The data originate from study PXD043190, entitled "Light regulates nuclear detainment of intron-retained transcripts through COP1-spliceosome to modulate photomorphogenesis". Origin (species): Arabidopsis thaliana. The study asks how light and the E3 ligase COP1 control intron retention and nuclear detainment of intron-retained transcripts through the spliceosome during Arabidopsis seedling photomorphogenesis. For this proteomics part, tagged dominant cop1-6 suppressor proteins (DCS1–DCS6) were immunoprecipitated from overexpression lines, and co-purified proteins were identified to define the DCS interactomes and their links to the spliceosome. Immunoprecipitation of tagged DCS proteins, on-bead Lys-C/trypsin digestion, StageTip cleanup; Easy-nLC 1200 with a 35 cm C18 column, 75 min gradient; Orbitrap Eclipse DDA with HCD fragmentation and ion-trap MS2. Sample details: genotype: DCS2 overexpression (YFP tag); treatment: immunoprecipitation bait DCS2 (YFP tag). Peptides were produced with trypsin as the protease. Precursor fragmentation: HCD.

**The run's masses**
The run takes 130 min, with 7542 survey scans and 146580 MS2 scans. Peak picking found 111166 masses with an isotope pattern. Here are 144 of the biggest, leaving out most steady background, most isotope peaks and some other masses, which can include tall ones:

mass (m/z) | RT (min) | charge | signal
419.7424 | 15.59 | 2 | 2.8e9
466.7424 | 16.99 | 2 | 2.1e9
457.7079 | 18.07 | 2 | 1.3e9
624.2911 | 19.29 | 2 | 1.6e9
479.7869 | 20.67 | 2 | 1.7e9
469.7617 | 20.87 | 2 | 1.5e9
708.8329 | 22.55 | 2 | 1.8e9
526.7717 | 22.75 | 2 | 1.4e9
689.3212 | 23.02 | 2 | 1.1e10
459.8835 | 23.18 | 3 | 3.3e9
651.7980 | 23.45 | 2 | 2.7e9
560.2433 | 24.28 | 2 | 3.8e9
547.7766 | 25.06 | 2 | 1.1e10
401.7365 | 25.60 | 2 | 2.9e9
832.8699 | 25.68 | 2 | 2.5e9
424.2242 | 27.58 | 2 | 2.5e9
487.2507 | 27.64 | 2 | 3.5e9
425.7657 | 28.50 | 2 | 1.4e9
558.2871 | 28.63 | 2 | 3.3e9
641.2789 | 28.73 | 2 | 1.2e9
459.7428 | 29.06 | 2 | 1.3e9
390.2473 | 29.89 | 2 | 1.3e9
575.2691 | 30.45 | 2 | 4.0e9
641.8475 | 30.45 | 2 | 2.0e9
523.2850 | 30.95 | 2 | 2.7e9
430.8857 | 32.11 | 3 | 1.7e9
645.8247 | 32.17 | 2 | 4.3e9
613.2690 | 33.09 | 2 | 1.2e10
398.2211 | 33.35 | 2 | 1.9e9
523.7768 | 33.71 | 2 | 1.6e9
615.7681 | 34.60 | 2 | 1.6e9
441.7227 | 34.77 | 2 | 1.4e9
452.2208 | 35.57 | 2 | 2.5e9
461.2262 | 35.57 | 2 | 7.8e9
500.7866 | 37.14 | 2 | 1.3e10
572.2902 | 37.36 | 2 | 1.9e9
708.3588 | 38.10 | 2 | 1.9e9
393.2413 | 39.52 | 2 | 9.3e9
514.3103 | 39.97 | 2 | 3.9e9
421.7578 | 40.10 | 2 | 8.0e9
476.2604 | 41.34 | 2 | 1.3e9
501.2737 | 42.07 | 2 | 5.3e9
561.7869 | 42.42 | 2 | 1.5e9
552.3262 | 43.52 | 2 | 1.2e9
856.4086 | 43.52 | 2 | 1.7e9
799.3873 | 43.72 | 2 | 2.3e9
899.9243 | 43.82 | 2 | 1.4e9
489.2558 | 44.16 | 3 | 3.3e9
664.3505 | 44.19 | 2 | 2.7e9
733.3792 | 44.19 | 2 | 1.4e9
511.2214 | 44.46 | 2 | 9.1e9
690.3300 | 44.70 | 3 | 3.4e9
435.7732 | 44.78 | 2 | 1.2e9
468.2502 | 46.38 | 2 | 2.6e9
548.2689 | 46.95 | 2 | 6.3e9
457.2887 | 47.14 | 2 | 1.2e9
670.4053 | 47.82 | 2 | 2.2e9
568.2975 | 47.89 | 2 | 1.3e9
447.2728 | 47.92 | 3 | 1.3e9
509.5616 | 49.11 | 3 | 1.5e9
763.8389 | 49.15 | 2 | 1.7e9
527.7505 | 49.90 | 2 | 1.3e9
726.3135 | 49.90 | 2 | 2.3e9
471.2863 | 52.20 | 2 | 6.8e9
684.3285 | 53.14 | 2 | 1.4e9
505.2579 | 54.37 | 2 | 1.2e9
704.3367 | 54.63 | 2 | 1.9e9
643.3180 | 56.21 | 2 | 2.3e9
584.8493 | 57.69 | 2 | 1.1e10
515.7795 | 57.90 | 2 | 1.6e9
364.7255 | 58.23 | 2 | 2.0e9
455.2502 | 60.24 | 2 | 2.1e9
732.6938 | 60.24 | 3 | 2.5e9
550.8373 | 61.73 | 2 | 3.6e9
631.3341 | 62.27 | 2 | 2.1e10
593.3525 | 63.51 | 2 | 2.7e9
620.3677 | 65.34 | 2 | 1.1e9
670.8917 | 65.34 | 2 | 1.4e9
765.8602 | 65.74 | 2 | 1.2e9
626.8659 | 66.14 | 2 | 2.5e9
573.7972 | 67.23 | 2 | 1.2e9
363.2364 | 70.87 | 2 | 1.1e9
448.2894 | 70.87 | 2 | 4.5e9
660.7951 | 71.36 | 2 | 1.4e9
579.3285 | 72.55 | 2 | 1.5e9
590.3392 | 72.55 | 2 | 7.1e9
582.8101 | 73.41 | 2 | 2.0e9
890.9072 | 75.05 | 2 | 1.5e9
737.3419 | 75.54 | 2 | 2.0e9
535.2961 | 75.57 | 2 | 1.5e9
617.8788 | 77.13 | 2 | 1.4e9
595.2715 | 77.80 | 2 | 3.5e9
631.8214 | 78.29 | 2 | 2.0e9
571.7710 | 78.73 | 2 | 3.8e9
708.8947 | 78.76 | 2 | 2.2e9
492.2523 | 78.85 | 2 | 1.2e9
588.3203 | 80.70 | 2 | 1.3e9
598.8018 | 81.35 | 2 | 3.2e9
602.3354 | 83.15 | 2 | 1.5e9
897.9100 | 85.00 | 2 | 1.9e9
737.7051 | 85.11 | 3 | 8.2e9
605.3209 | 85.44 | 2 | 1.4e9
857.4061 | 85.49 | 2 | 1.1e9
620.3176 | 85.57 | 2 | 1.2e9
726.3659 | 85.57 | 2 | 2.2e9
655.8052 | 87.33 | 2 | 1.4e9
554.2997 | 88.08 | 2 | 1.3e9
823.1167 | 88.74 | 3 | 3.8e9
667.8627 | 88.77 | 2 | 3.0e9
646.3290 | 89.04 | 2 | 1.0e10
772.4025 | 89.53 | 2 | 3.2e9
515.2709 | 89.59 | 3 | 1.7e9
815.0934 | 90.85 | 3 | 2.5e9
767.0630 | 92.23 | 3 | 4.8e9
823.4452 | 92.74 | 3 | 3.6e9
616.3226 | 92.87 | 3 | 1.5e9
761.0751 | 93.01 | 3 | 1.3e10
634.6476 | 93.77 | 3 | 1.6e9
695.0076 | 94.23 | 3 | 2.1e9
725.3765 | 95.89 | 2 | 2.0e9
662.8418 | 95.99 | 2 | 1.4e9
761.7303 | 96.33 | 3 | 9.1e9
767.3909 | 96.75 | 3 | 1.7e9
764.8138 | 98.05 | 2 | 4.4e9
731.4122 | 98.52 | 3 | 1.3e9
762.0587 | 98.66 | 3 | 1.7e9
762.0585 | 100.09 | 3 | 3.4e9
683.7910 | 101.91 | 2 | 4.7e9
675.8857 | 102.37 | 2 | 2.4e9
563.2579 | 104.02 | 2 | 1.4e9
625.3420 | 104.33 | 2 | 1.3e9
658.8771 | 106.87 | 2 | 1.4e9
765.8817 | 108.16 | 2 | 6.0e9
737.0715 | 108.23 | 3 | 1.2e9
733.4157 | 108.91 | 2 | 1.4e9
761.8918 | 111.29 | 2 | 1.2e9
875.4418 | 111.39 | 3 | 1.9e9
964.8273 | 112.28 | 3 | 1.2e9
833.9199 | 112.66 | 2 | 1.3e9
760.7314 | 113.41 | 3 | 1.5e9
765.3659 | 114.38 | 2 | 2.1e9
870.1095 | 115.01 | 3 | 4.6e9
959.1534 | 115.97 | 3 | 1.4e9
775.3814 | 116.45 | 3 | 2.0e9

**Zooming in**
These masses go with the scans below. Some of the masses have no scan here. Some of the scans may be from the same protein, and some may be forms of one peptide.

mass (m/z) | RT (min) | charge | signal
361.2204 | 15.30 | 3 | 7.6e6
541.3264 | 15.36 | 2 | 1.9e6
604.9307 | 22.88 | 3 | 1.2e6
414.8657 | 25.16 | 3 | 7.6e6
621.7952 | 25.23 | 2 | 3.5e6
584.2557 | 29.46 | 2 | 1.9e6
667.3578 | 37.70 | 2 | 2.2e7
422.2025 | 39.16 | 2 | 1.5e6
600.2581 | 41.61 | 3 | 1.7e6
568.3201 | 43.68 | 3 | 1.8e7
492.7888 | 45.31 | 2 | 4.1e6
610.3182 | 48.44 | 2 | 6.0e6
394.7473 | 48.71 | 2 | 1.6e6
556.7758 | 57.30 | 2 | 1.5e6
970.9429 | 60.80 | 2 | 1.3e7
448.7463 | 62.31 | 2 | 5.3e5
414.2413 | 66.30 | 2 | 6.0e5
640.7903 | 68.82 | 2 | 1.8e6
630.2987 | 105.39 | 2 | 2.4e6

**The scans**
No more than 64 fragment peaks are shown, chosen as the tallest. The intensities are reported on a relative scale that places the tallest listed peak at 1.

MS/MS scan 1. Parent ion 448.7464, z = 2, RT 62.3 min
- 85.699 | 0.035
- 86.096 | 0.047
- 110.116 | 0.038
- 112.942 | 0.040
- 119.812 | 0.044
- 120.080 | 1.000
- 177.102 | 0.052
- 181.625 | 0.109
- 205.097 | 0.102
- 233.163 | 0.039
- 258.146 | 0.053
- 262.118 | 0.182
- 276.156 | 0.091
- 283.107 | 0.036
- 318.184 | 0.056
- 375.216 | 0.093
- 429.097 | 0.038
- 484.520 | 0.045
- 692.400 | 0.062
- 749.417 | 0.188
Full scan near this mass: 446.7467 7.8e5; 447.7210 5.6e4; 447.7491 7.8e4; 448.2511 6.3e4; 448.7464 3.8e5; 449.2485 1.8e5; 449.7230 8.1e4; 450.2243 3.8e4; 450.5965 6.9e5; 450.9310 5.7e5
Assignment: FGGFLVEK
Match confidence: 99%
Alternative assignments: none close
Peak labels: 276.156 y2; 692.400 y6; 749.417 y7; 205.097 b2; 262.118 b3; 258.146 y2-H2O; 177.102 a2; 318.184 int(GFL); 86.096 immonium L/I; 120.080 immonium F

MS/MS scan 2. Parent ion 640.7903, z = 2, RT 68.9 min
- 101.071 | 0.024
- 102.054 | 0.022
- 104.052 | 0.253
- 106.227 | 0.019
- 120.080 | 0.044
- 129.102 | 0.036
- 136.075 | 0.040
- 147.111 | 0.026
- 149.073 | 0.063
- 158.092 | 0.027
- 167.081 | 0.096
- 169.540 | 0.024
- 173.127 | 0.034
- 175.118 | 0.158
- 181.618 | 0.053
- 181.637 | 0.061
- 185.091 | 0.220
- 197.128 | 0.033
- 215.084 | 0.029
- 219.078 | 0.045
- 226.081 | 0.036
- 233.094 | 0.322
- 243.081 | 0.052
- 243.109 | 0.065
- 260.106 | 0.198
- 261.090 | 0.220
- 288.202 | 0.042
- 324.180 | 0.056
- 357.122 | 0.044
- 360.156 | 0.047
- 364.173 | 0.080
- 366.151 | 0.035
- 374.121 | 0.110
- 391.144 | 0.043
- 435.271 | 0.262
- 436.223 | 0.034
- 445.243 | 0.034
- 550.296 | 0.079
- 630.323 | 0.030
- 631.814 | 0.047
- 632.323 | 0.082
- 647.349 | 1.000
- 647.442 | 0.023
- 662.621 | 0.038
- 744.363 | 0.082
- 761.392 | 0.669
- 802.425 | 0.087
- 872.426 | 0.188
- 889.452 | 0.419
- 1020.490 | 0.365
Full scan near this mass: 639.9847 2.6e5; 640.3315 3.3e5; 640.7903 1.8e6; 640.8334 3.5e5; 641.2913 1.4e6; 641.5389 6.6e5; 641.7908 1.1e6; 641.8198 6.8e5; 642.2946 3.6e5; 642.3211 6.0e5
Assignment: EMMQNPDFLR
Match confidence: 99%
Alternative assignments: none close
Peak labels: 175.118 y1; 288.202 y2; 435.271 y3; 550.296 y4; 647.349 y5; 324.180 y5²⁺; 761.392 y6; 889.452 y7; 1020.490 y8; 261.090 b2; 158.092 y1-NH3; 630.323 y5-NH3; 744.363 y6-NH3; 872.426 y7-NH3; 436.223 y7-H2O²⁺; 243.081 b2-H2O; 374.121 b3-H2O; 102.054 a1; 233.094 a2; 243.109 int(QN); 260.106 int(MQ); 360.156 int(PDF); 391.144 int(MMQ); 101.071 immonium Q; 104.052 immonium M; 120.080 immonium F

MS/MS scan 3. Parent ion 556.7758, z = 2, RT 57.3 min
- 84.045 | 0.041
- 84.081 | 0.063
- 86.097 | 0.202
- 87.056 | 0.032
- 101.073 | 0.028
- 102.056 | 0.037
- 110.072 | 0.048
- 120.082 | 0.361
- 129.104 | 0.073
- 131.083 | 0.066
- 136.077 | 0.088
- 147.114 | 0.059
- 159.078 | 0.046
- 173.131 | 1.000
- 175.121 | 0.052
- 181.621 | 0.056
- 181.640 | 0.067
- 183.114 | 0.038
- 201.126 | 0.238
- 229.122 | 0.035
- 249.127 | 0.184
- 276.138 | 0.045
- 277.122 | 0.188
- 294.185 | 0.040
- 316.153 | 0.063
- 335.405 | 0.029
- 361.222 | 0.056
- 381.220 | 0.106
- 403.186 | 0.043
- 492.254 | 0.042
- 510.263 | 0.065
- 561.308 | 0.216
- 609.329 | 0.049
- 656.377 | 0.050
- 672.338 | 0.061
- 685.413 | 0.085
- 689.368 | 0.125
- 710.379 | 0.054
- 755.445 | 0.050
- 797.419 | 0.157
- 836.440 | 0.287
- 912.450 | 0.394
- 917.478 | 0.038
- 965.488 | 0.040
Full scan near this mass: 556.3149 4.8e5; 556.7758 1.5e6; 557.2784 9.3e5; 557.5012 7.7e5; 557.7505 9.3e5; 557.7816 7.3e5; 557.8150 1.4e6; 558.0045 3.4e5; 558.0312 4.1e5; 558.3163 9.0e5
Assignment: SLDSTVESFK
Match confidence: 99%
Alternative assignments: none close
Peak labels: 147.114 y1; 294.185 y2; 381.220 y3; 510.263 y4; 609.329 y5; 710.379 y6; 797.419 y7; 912.450 y8; 201.126 b2; 316.153 b3; 403.186 b4; 129.104 y1-H2O; 492.254 y4-H2O; 183.114 b2-H2O; 173.131 a2; 229.122 int(LD); 84.045 immonium E-H2O; 84.081 immonium K-NH3; 86.097 immonium L/I; 102.056 immonium E; 120.082 immonium F

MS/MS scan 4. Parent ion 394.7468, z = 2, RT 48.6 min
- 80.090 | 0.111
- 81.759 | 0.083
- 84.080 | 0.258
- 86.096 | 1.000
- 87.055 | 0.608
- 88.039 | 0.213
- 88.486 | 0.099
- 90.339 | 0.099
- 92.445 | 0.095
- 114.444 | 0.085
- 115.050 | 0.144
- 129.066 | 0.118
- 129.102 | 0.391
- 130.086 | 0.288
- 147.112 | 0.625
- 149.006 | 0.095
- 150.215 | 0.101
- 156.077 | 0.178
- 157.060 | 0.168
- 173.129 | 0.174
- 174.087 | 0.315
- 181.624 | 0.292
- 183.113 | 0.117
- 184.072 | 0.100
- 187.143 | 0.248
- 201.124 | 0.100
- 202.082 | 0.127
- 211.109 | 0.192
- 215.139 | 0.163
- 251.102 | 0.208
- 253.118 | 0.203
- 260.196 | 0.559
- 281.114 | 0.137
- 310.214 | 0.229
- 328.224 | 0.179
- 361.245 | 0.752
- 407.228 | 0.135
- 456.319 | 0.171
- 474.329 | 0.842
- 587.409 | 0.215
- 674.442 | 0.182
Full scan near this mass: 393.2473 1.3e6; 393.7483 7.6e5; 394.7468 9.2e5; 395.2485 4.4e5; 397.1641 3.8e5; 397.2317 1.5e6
Assignment: NSLLTLK
Match confidence: 99%
Alternative assignments: none close
Peak labels: 147.112 y1; 260.196 y2; 361.245 y3; 474.329 y4; 587.409 y5; 674.442 y6; 202.082 b2; 129.102 y1-H2O; 130.086 y1-NH3; 456.319 y4-H2O; 184.072 b2-H2O; 87.055 a1; 174.087 a2; 173.129 int(SL-CO); 183.113 int(SL-H2O); 187.143 int(LT-CO); 201.124 int(SL); 215.139 int(LT); 310.214 int(LLT-H2O); 328.224 int(LLT); 84.080 immonium K-NH3; 86.096 immonium L/I

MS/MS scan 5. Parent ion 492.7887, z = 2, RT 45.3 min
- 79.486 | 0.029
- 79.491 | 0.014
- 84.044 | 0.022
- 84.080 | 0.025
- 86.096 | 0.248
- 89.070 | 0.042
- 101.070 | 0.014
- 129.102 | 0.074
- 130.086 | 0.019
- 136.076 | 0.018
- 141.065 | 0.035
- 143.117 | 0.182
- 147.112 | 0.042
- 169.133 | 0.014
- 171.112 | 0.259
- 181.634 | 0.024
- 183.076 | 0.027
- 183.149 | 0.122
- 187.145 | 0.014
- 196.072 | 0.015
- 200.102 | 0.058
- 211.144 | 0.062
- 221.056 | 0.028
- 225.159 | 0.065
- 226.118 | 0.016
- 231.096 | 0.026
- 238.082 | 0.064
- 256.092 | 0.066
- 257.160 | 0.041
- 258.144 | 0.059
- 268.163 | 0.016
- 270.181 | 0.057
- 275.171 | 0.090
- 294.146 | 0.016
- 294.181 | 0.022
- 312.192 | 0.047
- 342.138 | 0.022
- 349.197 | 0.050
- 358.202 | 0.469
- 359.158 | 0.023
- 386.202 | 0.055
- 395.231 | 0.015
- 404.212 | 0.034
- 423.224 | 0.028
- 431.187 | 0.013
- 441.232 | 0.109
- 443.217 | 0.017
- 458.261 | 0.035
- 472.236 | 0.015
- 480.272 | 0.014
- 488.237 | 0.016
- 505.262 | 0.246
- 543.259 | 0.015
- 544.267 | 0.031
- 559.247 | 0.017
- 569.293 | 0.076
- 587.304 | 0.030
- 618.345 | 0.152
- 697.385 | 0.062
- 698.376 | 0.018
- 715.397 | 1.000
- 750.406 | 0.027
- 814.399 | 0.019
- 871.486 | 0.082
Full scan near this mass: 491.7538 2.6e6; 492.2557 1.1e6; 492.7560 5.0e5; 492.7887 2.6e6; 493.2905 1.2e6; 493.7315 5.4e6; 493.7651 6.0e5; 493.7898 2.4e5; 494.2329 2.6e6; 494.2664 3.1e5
Assignment: LGVPLTEQK
Match confidence: 99%
Alternative assignments: none close
Peak labels: 147.112 y1; 275.171 y2; 404.212 y3; 505.262 y4; 618.345 y5; 715.397 y6; 358.202 y6²⁺; 871.486 y8; 171.112 b2; 270.181 b3; 129.102 y1-H2O; 130.086 y1-NH3; 257.160 y2-H2O; 258.144 y2-NH3; 386.202 y3-H2O; 488.237 y4-NH3; 697.385 y6-H2O; 698.376 y6-NH3; 349.197 y6-H2O²⁺; 143.117 a2; 183.149 int(PL-CO); 211.144 int(PL); 231.096 int(TE); 294.181 int(PLT-H2O); 312.192 int(PLT); 359.158 int(TEQ); 441.232 int(PLTE); 472.236 int(LTEQ); 569.293 int(PLTEQ); 84.044 immonium E-H2O; 84.080 immonium K-NH3; 86.096 immonium L/I; 101.070 immonium Q

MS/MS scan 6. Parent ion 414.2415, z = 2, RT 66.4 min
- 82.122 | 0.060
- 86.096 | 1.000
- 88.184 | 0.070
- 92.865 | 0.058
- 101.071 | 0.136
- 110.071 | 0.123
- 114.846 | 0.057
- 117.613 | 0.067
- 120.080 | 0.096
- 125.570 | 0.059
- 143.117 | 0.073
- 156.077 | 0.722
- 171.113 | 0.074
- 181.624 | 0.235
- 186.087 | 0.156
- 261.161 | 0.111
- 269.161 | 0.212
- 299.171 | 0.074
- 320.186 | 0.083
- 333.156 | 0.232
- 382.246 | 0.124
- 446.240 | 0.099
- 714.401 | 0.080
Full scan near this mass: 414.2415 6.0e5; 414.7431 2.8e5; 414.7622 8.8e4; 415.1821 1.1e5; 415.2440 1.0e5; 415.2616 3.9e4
Assignment: LGQFLIH
Match confidence: 99%
Alternative assignments: none close
Peak labels: 156.077 y1; 269.161 y2; 382.246 y3; 714.401 y6; 171.113 b2; 299.171 b3; 446.240 b4; 143.117 a2; 186.087 int(GQ); 261.161 int(FL); 333.156 int(GQF); 86.096 immonium L/I; 101.071 immonium Q; 110.071 immonium H; 120.080 immonium F

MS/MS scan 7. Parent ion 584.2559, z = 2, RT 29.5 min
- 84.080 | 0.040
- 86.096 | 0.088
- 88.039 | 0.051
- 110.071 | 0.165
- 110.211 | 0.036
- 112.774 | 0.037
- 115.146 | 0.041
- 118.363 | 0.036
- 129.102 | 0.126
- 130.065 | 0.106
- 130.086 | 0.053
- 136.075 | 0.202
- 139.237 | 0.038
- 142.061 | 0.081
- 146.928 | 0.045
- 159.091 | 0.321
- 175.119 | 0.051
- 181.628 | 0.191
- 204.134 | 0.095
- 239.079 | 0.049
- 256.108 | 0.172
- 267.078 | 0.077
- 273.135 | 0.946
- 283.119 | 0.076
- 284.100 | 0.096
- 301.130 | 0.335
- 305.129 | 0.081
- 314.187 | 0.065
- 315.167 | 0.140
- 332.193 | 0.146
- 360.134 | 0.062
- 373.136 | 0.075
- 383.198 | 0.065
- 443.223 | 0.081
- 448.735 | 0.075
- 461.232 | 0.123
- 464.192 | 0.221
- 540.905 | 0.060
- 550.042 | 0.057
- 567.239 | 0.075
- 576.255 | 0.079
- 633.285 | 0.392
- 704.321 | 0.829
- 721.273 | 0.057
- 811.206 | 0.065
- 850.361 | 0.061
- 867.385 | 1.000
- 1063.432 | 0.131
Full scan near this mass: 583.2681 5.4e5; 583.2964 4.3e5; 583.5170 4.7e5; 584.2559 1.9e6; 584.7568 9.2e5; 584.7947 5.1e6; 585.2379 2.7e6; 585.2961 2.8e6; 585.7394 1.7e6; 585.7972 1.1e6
Assignment: NWYAGDEQGK
Match confidence: 99%
Alternative assignments: none close
Peak labels: 204.134 y2; 332.193 y3; 461.232 y4; 633.285 y6; 704.321 y7; 867.385 y8; 301.130 b2; 464.192 b3; 129.102 y1-H2O; 130.086 y1-NH3; 315.167 y3-NH3; 443.223 y4-H2O; 850.361 y8-NH3; 283.119 b2-H2O; 284.100 b2-NH3; 273.135 a2; 373.136 int(DEQ); 84.080 immonium K-NH3; 88.039 immonium D; 136.075 immonium Y; 159.091 immonium W

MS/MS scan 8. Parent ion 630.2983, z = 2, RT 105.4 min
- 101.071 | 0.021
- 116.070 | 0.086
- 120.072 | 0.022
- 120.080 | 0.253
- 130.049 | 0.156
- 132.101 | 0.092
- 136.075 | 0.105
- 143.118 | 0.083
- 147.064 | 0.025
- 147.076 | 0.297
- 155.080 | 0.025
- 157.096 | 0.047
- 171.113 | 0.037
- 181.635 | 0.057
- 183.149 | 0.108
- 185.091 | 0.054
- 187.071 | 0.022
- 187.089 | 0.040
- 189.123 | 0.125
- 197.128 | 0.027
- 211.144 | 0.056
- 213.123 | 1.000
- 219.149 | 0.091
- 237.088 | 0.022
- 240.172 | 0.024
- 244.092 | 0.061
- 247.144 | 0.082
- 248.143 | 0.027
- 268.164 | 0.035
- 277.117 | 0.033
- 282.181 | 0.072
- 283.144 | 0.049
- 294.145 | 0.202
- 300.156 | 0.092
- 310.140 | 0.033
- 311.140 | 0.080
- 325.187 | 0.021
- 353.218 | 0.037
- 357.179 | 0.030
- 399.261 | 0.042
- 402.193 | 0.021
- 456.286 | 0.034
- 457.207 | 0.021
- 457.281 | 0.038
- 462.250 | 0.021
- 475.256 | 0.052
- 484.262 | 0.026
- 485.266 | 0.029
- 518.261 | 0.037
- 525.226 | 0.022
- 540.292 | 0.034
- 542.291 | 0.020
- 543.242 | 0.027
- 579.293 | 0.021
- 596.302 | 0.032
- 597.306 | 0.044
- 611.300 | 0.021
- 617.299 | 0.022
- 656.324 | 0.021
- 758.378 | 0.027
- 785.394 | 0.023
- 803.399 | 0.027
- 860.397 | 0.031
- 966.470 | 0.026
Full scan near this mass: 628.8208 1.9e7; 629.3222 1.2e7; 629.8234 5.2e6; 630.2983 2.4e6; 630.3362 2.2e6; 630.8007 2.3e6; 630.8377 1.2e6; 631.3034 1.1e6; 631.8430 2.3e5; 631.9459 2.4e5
Assignment: IGEDQLFYFQ
Match confidence: 95%
Alternative assignments: none close
Peak labels: 147.076 y1; 294.145 y2; 457.207 y3; 171.113 b2; 300.156 b3; 543.242 b5; 656.324 b6; 803.399 b7; 130.049 y1-NH3; 277.117 y2-NH3; 525.226 b5-H2O; 143.118 a2; 357.179 int(DQL); 101.071 immonium Q; 120.080 immonium F; 136.075 immonium Y

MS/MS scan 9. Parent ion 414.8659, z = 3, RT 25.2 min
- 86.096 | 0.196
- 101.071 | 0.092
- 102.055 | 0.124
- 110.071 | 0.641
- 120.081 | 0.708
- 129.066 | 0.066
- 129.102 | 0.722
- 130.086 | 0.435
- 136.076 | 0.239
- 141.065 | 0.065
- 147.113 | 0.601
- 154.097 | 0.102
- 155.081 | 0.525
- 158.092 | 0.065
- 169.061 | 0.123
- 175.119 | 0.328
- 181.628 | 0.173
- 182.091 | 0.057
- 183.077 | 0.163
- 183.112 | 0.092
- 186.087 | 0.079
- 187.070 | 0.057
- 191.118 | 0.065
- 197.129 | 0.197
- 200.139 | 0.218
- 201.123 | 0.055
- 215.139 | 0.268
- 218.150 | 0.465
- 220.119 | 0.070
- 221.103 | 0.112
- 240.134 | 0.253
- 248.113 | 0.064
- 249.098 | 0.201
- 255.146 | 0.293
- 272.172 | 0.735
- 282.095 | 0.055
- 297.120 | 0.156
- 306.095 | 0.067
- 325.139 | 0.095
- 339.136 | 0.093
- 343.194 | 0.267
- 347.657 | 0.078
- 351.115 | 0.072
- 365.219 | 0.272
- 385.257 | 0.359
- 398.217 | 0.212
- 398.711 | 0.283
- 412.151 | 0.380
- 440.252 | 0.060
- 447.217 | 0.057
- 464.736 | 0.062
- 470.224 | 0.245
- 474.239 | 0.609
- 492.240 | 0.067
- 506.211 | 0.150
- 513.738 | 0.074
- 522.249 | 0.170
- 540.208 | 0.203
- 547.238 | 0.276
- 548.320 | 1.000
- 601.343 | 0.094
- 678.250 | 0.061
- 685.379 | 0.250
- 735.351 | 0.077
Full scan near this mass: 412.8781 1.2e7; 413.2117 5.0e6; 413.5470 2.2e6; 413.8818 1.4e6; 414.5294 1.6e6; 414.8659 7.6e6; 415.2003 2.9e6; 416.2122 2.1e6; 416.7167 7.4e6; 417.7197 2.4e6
Assignment: QADDQHYIPR
Match confidence: 99%
Alternative assignments: none close
Peak labels: 175.119 y1; 272.172 y2; 385.257 y3; 548.320 y4; 685.379 y5; 343.194 y5²⁺; 464.736 y7²⁺; 522.249 y8²⁺; 158.092 y1-NH3; 255.146 y2-NH3; 398.711 y6-NH3²⁺; 513.738 y8-NH3²⁺; 182.091 b2-H2O; 183.077 b2-NH3; 297.120 b3-H2O; 412.151 b4-H2O; 540.208 b5-H2O; 678.250 b6-NH3; 339.136 b6-H2O²⁺; 101.071 a1; 187.070 int(AD); 86.096 immonium L/I; 110.071 immonium H; 136.076 immonium Y

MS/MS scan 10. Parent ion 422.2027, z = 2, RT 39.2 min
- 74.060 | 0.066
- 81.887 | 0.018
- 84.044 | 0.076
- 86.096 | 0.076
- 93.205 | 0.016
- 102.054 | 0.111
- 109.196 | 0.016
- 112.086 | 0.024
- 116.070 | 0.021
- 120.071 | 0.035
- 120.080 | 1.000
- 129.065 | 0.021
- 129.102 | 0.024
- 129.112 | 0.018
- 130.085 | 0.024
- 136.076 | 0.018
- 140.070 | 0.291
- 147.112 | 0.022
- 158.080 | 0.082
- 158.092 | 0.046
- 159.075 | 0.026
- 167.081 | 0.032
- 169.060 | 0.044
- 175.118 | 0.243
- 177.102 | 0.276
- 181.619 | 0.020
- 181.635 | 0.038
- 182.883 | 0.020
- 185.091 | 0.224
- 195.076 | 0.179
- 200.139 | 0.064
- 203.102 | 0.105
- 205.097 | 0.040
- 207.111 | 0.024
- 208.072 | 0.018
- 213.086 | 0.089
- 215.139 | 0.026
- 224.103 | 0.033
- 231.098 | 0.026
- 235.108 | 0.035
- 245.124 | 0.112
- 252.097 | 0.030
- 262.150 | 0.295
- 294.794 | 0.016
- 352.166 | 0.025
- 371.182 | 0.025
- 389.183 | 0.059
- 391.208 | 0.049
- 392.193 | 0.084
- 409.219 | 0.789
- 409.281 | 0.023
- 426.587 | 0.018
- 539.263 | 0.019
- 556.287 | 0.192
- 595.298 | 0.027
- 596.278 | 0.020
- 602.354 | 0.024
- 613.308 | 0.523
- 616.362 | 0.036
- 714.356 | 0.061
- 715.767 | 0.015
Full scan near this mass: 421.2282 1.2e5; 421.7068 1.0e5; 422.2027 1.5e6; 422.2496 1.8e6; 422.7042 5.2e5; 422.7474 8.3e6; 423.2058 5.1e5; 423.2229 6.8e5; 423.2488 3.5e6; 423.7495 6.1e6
Assignment: ETGFFSR
Match confidence: 99%
Alternative assignments: none close
Peak labels: 175.118 y1; 262.150 y2; 409.219 y3; 556.287 y4; 613.308 y5; 714.356 y6; 231.098 b2; 158.092 y1-NH3; 245.124 y2-NH3; 391.208 y3-H2O; 392.193 y3-NH3; 539.263 y4-NH3; 595.298 y5-H2O; 596.278 y5-NH3; 213.086 b2-H2O; 102.054 a1; 203.102 a2; 159.075 int(TG); 177.102 int(GF-CO); 205.097 int(GF); 207.111 int(FS-CO); 235.108 int(FS); 352.166 int(GFF); 74.060 immonium T; 84.044 immonium E-H2O; 112.086 immonium R-NH3; 120.080 immonium F; 129.112 immonium R

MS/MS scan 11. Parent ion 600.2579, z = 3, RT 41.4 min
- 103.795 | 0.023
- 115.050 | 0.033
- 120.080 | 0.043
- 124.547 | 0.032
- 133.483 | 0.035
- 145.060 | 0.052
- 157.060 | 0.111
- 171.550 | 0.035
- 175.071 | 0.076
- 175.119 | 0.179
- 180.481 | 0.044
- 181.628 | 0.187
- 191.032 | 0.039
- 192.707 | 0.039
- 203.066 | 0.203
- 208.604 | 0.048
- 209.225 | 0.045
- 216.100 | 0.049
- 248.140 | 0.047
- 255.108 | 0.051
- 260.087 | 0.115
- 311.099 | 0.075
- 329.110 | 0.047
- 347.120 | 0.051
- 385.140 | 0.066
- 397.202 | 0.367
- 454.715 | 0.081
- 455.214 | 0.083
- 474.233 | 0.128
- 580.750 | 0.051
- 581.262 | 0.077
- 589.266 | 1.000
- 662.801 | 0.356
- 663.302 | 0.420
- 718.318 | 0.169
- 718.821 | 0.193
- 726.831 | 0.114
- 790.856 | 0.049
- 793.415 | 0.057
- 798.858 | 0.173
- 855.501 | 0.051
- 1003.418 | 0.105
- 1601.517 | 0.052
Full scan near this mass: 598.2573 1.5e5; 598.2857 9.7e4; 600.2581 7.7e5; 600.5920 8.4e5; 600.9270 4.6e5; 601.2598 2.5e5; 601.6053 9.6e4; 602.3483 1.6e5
Assignment: SDGSQFPGDDYRPSDR
Match confidence: 99%
Alternative assignments: none close
Peak labels: 175.119 y1; 474.233 y4; 397.202 y6²⁺; 454.715 y7²⁺; 589.266 y10²⁺; 662.801 y11²⁺; 726.831 y12²⁺; 798.858 y14²⁺; 203.066 b2; 260.087 b3; 347.120 b4; 580.750 y10-NH3²⁺; 718.318 y12-NH3²⁺; 329.110 b4-H2O; 175.071 a2; 145.060 int(GS); 216.100 int(SQ); 120.080 immonium F; 455.214 y7²⁺ 13C; 663.302 y11²⁺ 13C; 718.821 y12-NH3²⁺ 13C

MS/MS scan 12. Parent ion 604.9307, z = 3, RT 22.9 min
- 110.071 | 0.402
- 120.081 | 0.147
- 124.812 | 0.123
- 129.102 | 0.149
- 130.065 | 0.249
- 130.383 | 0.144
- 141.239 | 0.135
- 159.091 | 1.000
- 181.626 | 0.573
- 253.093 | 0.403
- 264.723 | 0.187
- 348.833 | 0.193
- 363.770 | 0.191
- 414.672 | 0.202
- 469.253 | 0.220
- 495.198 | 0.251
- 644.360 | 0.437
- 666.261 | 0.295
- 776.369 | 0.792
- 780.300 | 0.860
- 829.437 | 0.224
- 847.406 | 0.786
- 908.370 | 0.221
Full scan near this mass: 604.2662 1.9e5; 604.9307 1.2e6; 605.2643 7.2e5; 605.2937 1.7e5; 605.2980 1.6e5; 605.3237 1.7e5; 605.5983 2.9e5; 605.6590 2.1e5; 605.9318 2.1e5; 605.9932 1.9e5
Assignment: DHGGGAGNNWASGYHQGK
Match confidence: 90%
Alternative assignments: none close
Peak labels: 469.253 y4; 776.369 y7; 847.406 y8; 253.093 b2; 495.198 b6; 666.261 b8; 780.300 b9; 129.102 y1-H2O; 110.071 immonium H; 159.091 immonium W

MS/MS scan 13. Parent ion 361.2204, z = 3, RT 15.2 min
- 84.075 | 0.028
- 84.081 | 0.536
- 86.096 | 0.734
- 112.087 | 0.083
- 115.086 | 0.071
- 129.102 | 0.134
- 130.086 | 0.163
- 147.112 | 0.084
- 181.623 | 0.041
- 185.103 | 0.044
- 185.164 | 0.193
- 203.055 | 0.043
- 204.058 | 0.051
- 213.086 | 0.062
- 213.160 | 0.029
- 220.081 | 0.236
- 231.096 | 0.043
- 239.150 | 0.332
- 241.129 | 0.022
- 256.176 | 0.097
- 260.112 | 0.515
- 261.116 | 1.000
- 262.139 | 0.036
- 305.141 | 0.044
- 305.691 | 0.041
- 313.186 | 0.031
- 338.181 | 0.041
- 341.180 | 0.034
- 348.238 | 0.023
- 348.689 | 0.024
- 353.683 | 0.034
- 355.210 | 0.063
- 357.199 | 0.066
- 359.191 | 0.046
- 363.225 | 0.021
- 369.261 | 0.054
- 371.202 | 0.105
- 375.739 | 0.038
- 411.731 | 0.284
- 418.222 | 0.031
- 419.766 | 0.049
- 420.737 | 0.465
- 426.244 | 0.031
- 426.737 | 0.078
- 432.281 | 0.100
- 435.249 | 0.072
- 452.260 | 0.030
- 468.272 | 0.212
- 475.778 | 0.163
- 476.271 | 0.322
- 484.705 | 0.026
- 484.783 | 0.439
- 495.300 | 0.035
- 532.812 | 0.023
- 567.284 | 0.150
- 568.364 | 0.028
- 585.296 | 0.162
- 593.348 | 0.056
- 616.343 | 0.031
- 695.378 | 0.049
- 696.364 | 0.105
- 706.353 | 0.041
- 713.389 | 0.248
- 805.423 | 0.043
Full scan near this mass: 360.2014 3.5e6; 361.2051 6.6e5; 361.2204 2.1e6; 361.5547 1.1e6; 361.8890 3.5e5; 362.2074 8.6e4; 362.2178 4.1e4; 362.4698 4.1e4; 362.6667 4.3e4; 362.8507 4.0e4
Assignment: LVRPTRPDK
Match confidence: 99%
Alternative assignments: none close
Peak labels: 147.112 y1; 262.139 y2; 359.191 y3; 616.343 y5; 713.389 y6; 357.199 y6²⁺; 435.249 y7²⁺; 484.783 y8²⁺; 213.160 b2; 369.261 b3; 468.272 b8²⁺; 129.102 y1-H2O; 130.086 y1-NH3; 341.180 y3-H2O; 695.378 y6-H2O; 696.364 y6-NH3; 348.689 y6-NH3²⁺; 426.244 y7-H2O²⁺; 426.737 y7-NH3²⁺; 475.778 y8-H2O²⁺; 476.271 y8-NH3²⁺; 185.164 a2; 355.210 int(RPT); 452.260 int(PTRP); 567.284 int(PTRPD); 84.081 immonium K-NH3; 86.096 immonium L/I; 112.087 immonium R-NH3

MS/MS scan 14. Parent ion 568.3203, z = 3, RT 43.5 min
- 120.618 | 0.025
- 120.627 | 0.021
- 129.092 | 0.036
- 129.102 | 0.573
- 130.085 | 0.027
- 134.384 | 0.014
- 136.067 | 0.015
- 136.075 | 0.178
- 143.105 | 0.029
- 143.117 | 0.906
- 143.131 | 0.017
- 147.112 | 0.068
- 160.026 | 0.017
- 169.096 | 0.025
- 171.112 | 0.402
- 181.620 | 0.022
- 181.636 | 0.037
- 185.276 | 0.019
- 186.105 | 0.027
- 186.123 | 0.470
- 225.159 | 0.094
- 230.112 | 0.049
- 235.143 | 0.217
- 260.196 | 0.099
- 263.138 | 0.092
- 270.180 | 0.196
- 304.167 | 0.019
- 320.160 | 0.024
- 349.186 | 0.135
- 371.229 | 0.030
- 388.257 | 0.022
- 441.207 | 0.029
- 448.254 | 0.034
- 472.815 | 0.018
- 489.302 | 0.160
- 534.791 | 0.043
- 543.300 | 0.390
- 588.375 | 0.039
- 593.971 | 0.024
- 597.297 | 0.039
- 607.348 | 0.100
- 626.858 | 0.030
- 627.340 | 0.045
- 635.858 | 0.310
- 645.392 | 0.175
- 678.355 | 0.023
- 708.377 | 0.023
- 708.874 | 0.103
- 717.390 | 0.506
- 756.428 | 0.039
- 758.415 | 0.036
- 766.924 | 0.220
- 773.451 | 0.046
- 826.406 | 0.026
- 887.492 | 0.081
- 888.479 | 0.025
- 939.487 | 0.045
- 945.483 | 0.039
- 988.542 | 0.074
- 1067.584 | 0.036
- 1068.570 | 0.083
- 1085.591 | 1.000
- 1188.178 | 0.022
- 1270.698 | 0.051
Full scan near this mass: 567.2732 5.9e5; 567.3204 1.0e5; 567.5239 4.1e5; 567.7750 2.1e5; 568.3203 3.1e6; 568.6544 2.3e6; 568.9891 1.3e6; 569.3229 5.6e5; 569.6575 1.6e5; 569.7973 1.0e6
Assignment: GIVYGKPTNQGVTQLK
Match confidence: 99%
Alternative assignments: none close
Peak labels: 147.112 y1; 260.196 y2; 388.257 y3; 489.302 y4; 588.375 y5; 645.392 y6; 773.451 y7; 887.492 y8; 988.542 y9; 1085.591 y10; 543.300 y10²⁺; 607.348 y11²⁺; 1270.698 y12; 635.858 y12²⁺; 717.390 y13²⁺; 766.924 y14²⁺; 171.112 b2; 270.180 b3; 129.102 y1-H2O; 130.085 y1-NH3; 371.229 y3-NH3; 756.428 y7-NH3; 1067.584 y10-H2O; 1068.570 y10-NH3; 534.791 y10-NH3²⁺; 626.858 y12-H2O²⁺; 627.340 y12-NH3²⁺; 708.377 y13-H2O²⁺; 708.874 y13-NH3²⁺; 758.415 y14-NH3²⁺; 143.117 a2; 186.123 int(GK); 230.112 int(TQ); 235.143 int(VY-CO); 263.138 int(VY); 320.160 int(VYG); 349.186 int(YGK); 441.207 int(PTNQ); 448.254 int(VYGK); 597.297 int(PTNQGV); 136.075 immonium Y

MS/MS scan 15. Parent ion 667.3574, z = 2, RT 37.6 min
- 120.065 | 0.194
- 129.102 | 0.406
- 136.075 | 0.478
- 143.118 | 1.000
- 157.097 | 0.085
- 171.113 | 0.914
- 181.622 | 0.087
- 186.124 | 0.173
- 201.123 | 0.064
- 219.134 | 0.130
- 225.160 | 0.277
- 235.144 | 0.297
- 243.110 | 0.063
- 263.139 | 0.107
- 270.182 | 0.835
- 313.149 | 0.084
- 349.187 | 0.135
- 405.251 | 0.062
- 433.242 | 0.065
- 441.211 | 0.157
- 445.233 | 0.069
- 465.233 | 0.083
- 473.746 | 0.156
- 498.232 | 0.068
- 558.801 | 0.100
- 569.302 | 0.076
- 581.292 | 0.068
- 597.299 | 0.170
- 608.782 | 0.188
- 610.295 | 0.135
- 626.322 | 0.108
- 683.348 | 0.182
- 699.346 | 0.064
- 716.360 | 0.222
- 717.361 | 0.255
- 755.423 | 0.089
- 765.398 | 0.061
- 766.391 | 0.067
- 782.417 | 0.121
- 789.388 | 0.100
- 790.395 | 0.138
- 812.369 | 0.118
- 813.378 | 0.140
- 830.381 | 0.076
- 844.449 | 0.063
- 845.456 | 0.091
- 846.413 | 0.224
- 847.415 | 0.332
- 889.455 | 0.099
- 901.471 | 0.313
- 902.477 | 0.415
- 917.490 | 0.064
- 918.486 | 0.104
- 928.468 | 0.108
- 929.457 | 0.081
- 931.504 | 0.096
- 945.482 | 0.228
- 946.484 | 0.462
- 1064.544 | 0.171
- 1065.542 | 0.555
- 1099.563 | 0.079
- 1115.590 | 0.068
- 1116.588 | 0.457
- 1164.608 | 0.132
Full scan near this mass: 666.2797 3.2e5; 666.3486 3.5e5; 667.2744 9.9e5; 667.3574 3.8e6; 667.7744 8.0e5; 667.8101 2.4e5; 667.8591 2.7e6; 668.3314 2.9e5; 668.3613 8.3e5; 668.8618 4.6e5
Relative to scan 14, the neutral mass is about 369.24 Da lighter. Shared peaks include that scan's b2 and b3. Moved by the same mass: scan 14's y4 to 120.065 (y1 here), y5 to 219.134 (y2 here), y10 to 716.360 (y7 here), y12 to 901.471 (y9 here).
Assignment: GIVYGKPTNQGVT
Match confidence: 99%
Alternative assignments: none close
Peak labels: 120.065 y1; 219.134 y2; 716.360 y7; 844.449 y8; 901.471 y9; 1064.544 y10; 171.113 b2; 270.182 b3; 433.242 b4; 1115.590 b11; 201.123 y2-H2O; 143.118 a2; 405.251 a4; 313.149 int(PTN); 349.187 int(YGK); 441.211 int(PTNQ); 498.232 int(PTNQG); 597.299 int(PTNQGV); 136.075 immonium Y

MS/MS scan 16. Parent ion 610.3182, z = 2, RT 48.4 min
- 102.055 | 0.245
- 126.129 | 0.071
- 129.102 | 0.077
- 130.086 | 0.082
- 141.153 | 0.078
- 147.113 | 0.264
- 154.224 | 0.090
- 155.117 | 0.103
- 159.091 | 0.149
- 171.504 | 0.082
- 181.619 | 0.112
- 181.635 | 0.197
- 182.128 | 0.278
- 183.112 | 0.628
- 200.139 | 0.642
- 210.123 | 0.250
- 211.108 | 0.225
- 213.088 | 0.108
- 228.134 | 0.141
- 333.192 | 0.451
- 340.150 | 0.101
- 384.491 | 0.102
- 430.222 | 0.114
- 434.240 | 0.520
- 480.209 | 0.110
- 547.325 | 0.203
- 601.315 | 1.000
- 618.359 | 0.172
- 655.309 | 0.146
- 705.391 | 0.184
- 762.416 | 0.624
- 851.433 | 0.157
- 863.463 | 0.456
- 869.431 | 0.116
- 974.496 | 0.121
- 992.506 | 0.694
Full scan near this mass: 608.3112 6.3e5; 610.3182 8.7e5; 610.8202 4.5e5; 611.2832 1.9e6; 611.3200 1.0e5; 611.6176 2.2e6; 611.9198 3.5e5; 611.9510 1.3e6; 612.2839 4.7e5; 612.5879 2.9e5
Assignment: QVETGSAITWK
Match confidence: 99%
Alternative assignments: none close
Peak labels: 147.113 y1; 333.192 y2; 434.240 y3; 547.325 y4; 618.359 y5; 705.391 y6; 762.416 y7; 863.463 y8; 992.506 y9; 228.134 b2; 129.102 y1-H2O; 130.086 y1-NH3; 974.496 y9-H2O; 210.123 b2-H2O; 211.108 b2-NH3; 340.150 b3-NH3; 655.309 b7-H2O; 869.431 b9-H2O; 200.139 a2; 601.315 precursor-H2O²⁺; 102.055 immonium E; 159.091 immonium W

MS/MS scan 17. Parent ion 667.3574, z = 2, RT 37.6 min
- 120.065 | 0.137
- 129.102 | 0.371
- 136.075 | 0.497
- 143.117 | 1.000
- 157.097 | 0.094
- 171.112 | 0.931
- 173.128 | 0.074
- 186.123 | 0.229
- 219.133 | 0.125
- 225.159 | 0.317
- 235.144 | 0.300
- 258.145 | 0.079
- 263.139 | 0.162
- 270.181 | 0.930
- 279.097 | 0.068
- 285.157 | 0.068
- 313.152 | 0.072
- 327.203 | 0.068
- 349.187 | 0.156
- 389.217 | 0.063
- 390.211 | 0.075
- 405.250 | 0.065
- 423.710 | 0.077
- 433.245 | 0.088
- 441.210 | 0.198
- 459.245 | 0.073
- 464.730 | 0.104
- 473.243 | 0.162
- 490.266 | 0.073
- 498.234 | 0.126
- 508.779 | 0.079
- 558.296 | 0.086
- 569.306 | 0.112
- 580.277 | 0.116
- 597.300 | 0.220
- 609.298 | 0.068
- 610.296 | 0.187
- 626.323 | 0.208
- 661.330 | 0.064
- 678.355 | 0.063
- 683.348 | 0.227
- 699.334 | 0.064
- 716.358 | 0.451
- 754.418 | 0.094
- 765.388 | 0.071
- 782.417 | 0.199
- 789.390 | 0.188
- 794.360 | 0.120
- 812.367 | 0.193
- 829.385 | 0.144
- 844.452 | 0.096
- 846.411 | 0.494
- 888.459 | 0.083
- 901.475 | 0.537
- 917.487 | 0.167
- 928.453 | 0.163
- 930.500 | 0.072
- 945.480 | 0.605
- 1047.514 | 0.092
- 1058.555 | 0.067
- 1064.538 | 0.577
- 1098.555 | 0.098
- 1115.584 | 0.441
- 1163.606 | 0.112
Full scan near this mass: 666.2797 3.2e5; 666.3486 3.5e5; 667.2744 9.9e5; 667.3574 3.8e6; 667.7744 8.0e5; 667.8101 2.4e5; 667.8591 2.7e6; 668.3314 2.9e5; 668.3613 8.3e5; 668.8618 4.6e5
Same precursor as scan 15 and at about the same time. Shared peaks include that scan's b4, b11, y1, y2, y7, y8, y9 and y10.
Assignment: GIVYGKPTNQGVT
Match confidence: 99%
Alternative assignments: none close
Peak labels: 120.065 y1; 219.133 y2; 716.358 y7; 844.452 y8; 901.475 y9; 1064.538 y10; 1163.606 y11; 171.112 b2; 270.181 b3; 433.245 b4; 490.266 b5; 930.500 b9; 1058.555 b10; 1115.584 b11; 558.296 b11²⁺; 258.145 y3-H2O; 699.334 y7-NH3; 1047.514 y10-NH3; 1098.555 b11-NH3; 143.117 a2; 405.250 a4; 129.102 int(GV-CO); 157.097 int(GV); 186.123 int(GK); 235.144 int(VY-CO); 263.139 int(VY); 285.157 int(QGV); 313.152 int(PTN); 327.203 int(KPT); 349.187 int(YGK); 441.210 int(PTNQ); 498.234 int(PTNQG); 597.300 int(PTNQGV); 136.075 immonium Y

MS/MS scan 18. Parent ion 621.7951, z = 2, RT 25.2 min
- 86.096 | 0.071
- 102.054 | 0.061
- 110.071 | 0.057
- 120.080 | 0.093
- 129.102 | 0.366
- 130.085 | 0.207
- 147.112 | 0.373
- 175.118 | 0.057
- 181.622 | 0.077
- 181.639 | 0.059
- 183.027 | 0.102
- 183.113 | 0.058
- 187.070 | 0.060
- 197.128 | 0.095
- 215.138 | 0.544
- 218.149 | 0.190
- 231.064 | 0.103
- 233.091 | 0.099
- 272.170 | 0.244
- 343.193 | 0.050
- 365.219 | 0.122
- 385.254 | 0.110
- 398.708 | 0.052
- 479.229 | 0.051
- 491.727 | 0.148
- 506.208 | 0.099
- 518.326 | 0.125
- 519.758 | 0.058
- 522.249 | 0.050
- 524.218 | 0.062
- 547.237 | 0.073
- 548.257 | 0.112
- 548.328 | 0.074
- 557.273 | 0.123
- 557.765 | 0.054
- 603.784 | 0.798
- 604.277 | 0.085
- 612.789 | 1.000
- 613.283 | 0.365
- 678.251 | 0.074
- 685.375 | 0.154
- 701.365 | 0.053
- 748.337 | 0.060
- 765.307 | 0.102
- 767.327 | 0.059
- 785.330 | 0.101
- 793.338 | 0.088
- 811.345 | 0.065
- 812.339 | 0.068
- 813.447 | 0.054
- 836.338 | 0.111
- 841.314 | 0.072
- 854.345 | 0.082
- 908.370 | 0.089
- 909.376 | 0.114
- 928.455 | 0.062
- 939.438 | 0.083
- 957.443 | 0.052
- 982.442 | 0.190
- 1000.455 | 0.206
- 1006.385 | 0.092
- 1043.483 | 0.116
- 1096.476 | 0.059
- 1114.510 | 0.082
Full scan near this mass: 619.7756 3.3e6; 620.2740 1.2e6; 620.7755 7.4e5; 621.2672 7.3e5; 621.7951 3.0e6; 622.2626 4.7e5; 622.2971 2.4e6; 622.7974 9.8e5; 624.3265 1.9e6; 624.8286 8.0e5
The same neutral mass as scan 9, at another charge and at about the same time. Recurring here: that scan's y1, y2, y3, y4, y5, y5²⁺ and y8²⁺.
Assignment: QADDQHYIPR
Match confidence: 99%
Alternative assignments: none close
Peak labels: 175.118 y1; 272.170 y2; 385.254 y3; 548.328 y4; 685.375 y5; 343.193 y5²⁺; 813.447 y6; 928.455 y7; 1043.483 y8; 522.249 y8²⁺; 1114.510 y9; 557.765 y9²⁺; 398.708 y6-NH3²⁺; 678.251 b6-NH3; 841.314 b7-NH3; 612.789 precursor-H2O²⁺; 613.283 precursor-NH3²⁺; 86.096 immonium L/I; 110.071 immonium H

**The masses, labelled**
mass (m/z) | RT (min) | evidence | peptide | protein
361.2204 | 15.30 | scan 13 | LVRPTRPDK | RPL15A (or a close relative)
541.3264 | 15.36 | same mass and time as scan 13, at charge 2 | LVRPTRPDK | RPL15A (or a close relative)
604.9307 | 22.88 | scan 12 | DHGGGAGNNWASGYHQGK | TUBG2 (or a close relative)
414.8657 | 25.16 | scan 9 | QADDQHYIPR | TUBG2 (or a close relative)
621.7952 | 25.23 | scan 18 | QADDQHYIPR | TUBG2 (or a close relative)
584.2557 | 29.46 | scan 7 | NWYAGDEQGK | ABCI8
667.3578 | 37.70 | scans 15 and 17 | GIVYGKPTNQGVT | RPL15A (or a close relative)
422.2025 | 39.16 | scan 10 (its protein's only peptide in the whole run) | ETGFFSR | RH50 (rests on one peptide)
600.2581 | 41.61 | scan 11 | SDGSQFPGDDYRPSDR | T11I11.160
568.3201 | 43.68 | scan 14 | GIVYGKPTNQGVTQLK | RPL15A (or a close relative)
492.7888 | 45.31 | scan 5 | LGVPLTEQK | ABCI8
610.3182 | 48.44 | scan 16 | QVETGSAITWK | ABCI8
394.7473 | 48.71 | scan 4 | NSLLTLK | TUBG2 (or a close relative)
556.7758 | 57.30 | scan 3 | SLDSTVESFK | DSK2B (or a close relative)
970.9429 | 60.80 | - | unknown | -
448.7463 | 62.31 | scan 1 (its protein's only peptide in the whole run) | FGGFLVEK | RF298 (rests on one peptide)
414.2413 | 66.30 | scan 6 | LGQFLIH | T11I11.160
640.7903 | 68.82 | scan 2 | EMMQNPDFLR | DSK2B (or a close relative)
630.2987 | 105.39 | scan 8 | IGEDQLFYFQ | ABCI8 (or a close relative)

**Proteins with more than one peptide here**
- Scans 2 and 3: 2 peptides of Ubiquitin domain-containing protein DSK2b (DSK2B, Q9SII8). These scans cover residues 35-44 and 429-438 of its 551 residues. Each could also come from a close relative.
- Scans 4, 9, 12 and 18: 3 peptides of Tubulin gamma-2 chain (TUBG2, P38558). These scans cover residues 54-63, 95-112 and 187-193 of its 474 residues. Each could also come from a close relative.
- Scans 5, 7, 8 and 16: 4 peptides of Iron-sulfur cluster assembly SufBD family protein ABCI8, chloroplastic (ABCI8, Q9ZS97). These scans cover residues 188-196, 347-356, 380-390 and 502-511 of its 557 residues. 1 of the peptides could also come from a close relative.
- Scans 6 and 11: 2 peptides of AT4g34920/F11I11_160 (T11I11.160, Q9SW43). These scans cover residues 28-43 and 164-170 of its 318 residues.
- Scans 13, 14, 15 and 17: 3 peptides of Large ribosomal subunit protein eL15z (RPL15A, O23515). These scans cover residues 39-47 and 78-93 of its 204 residues. Each could also come from a close relative.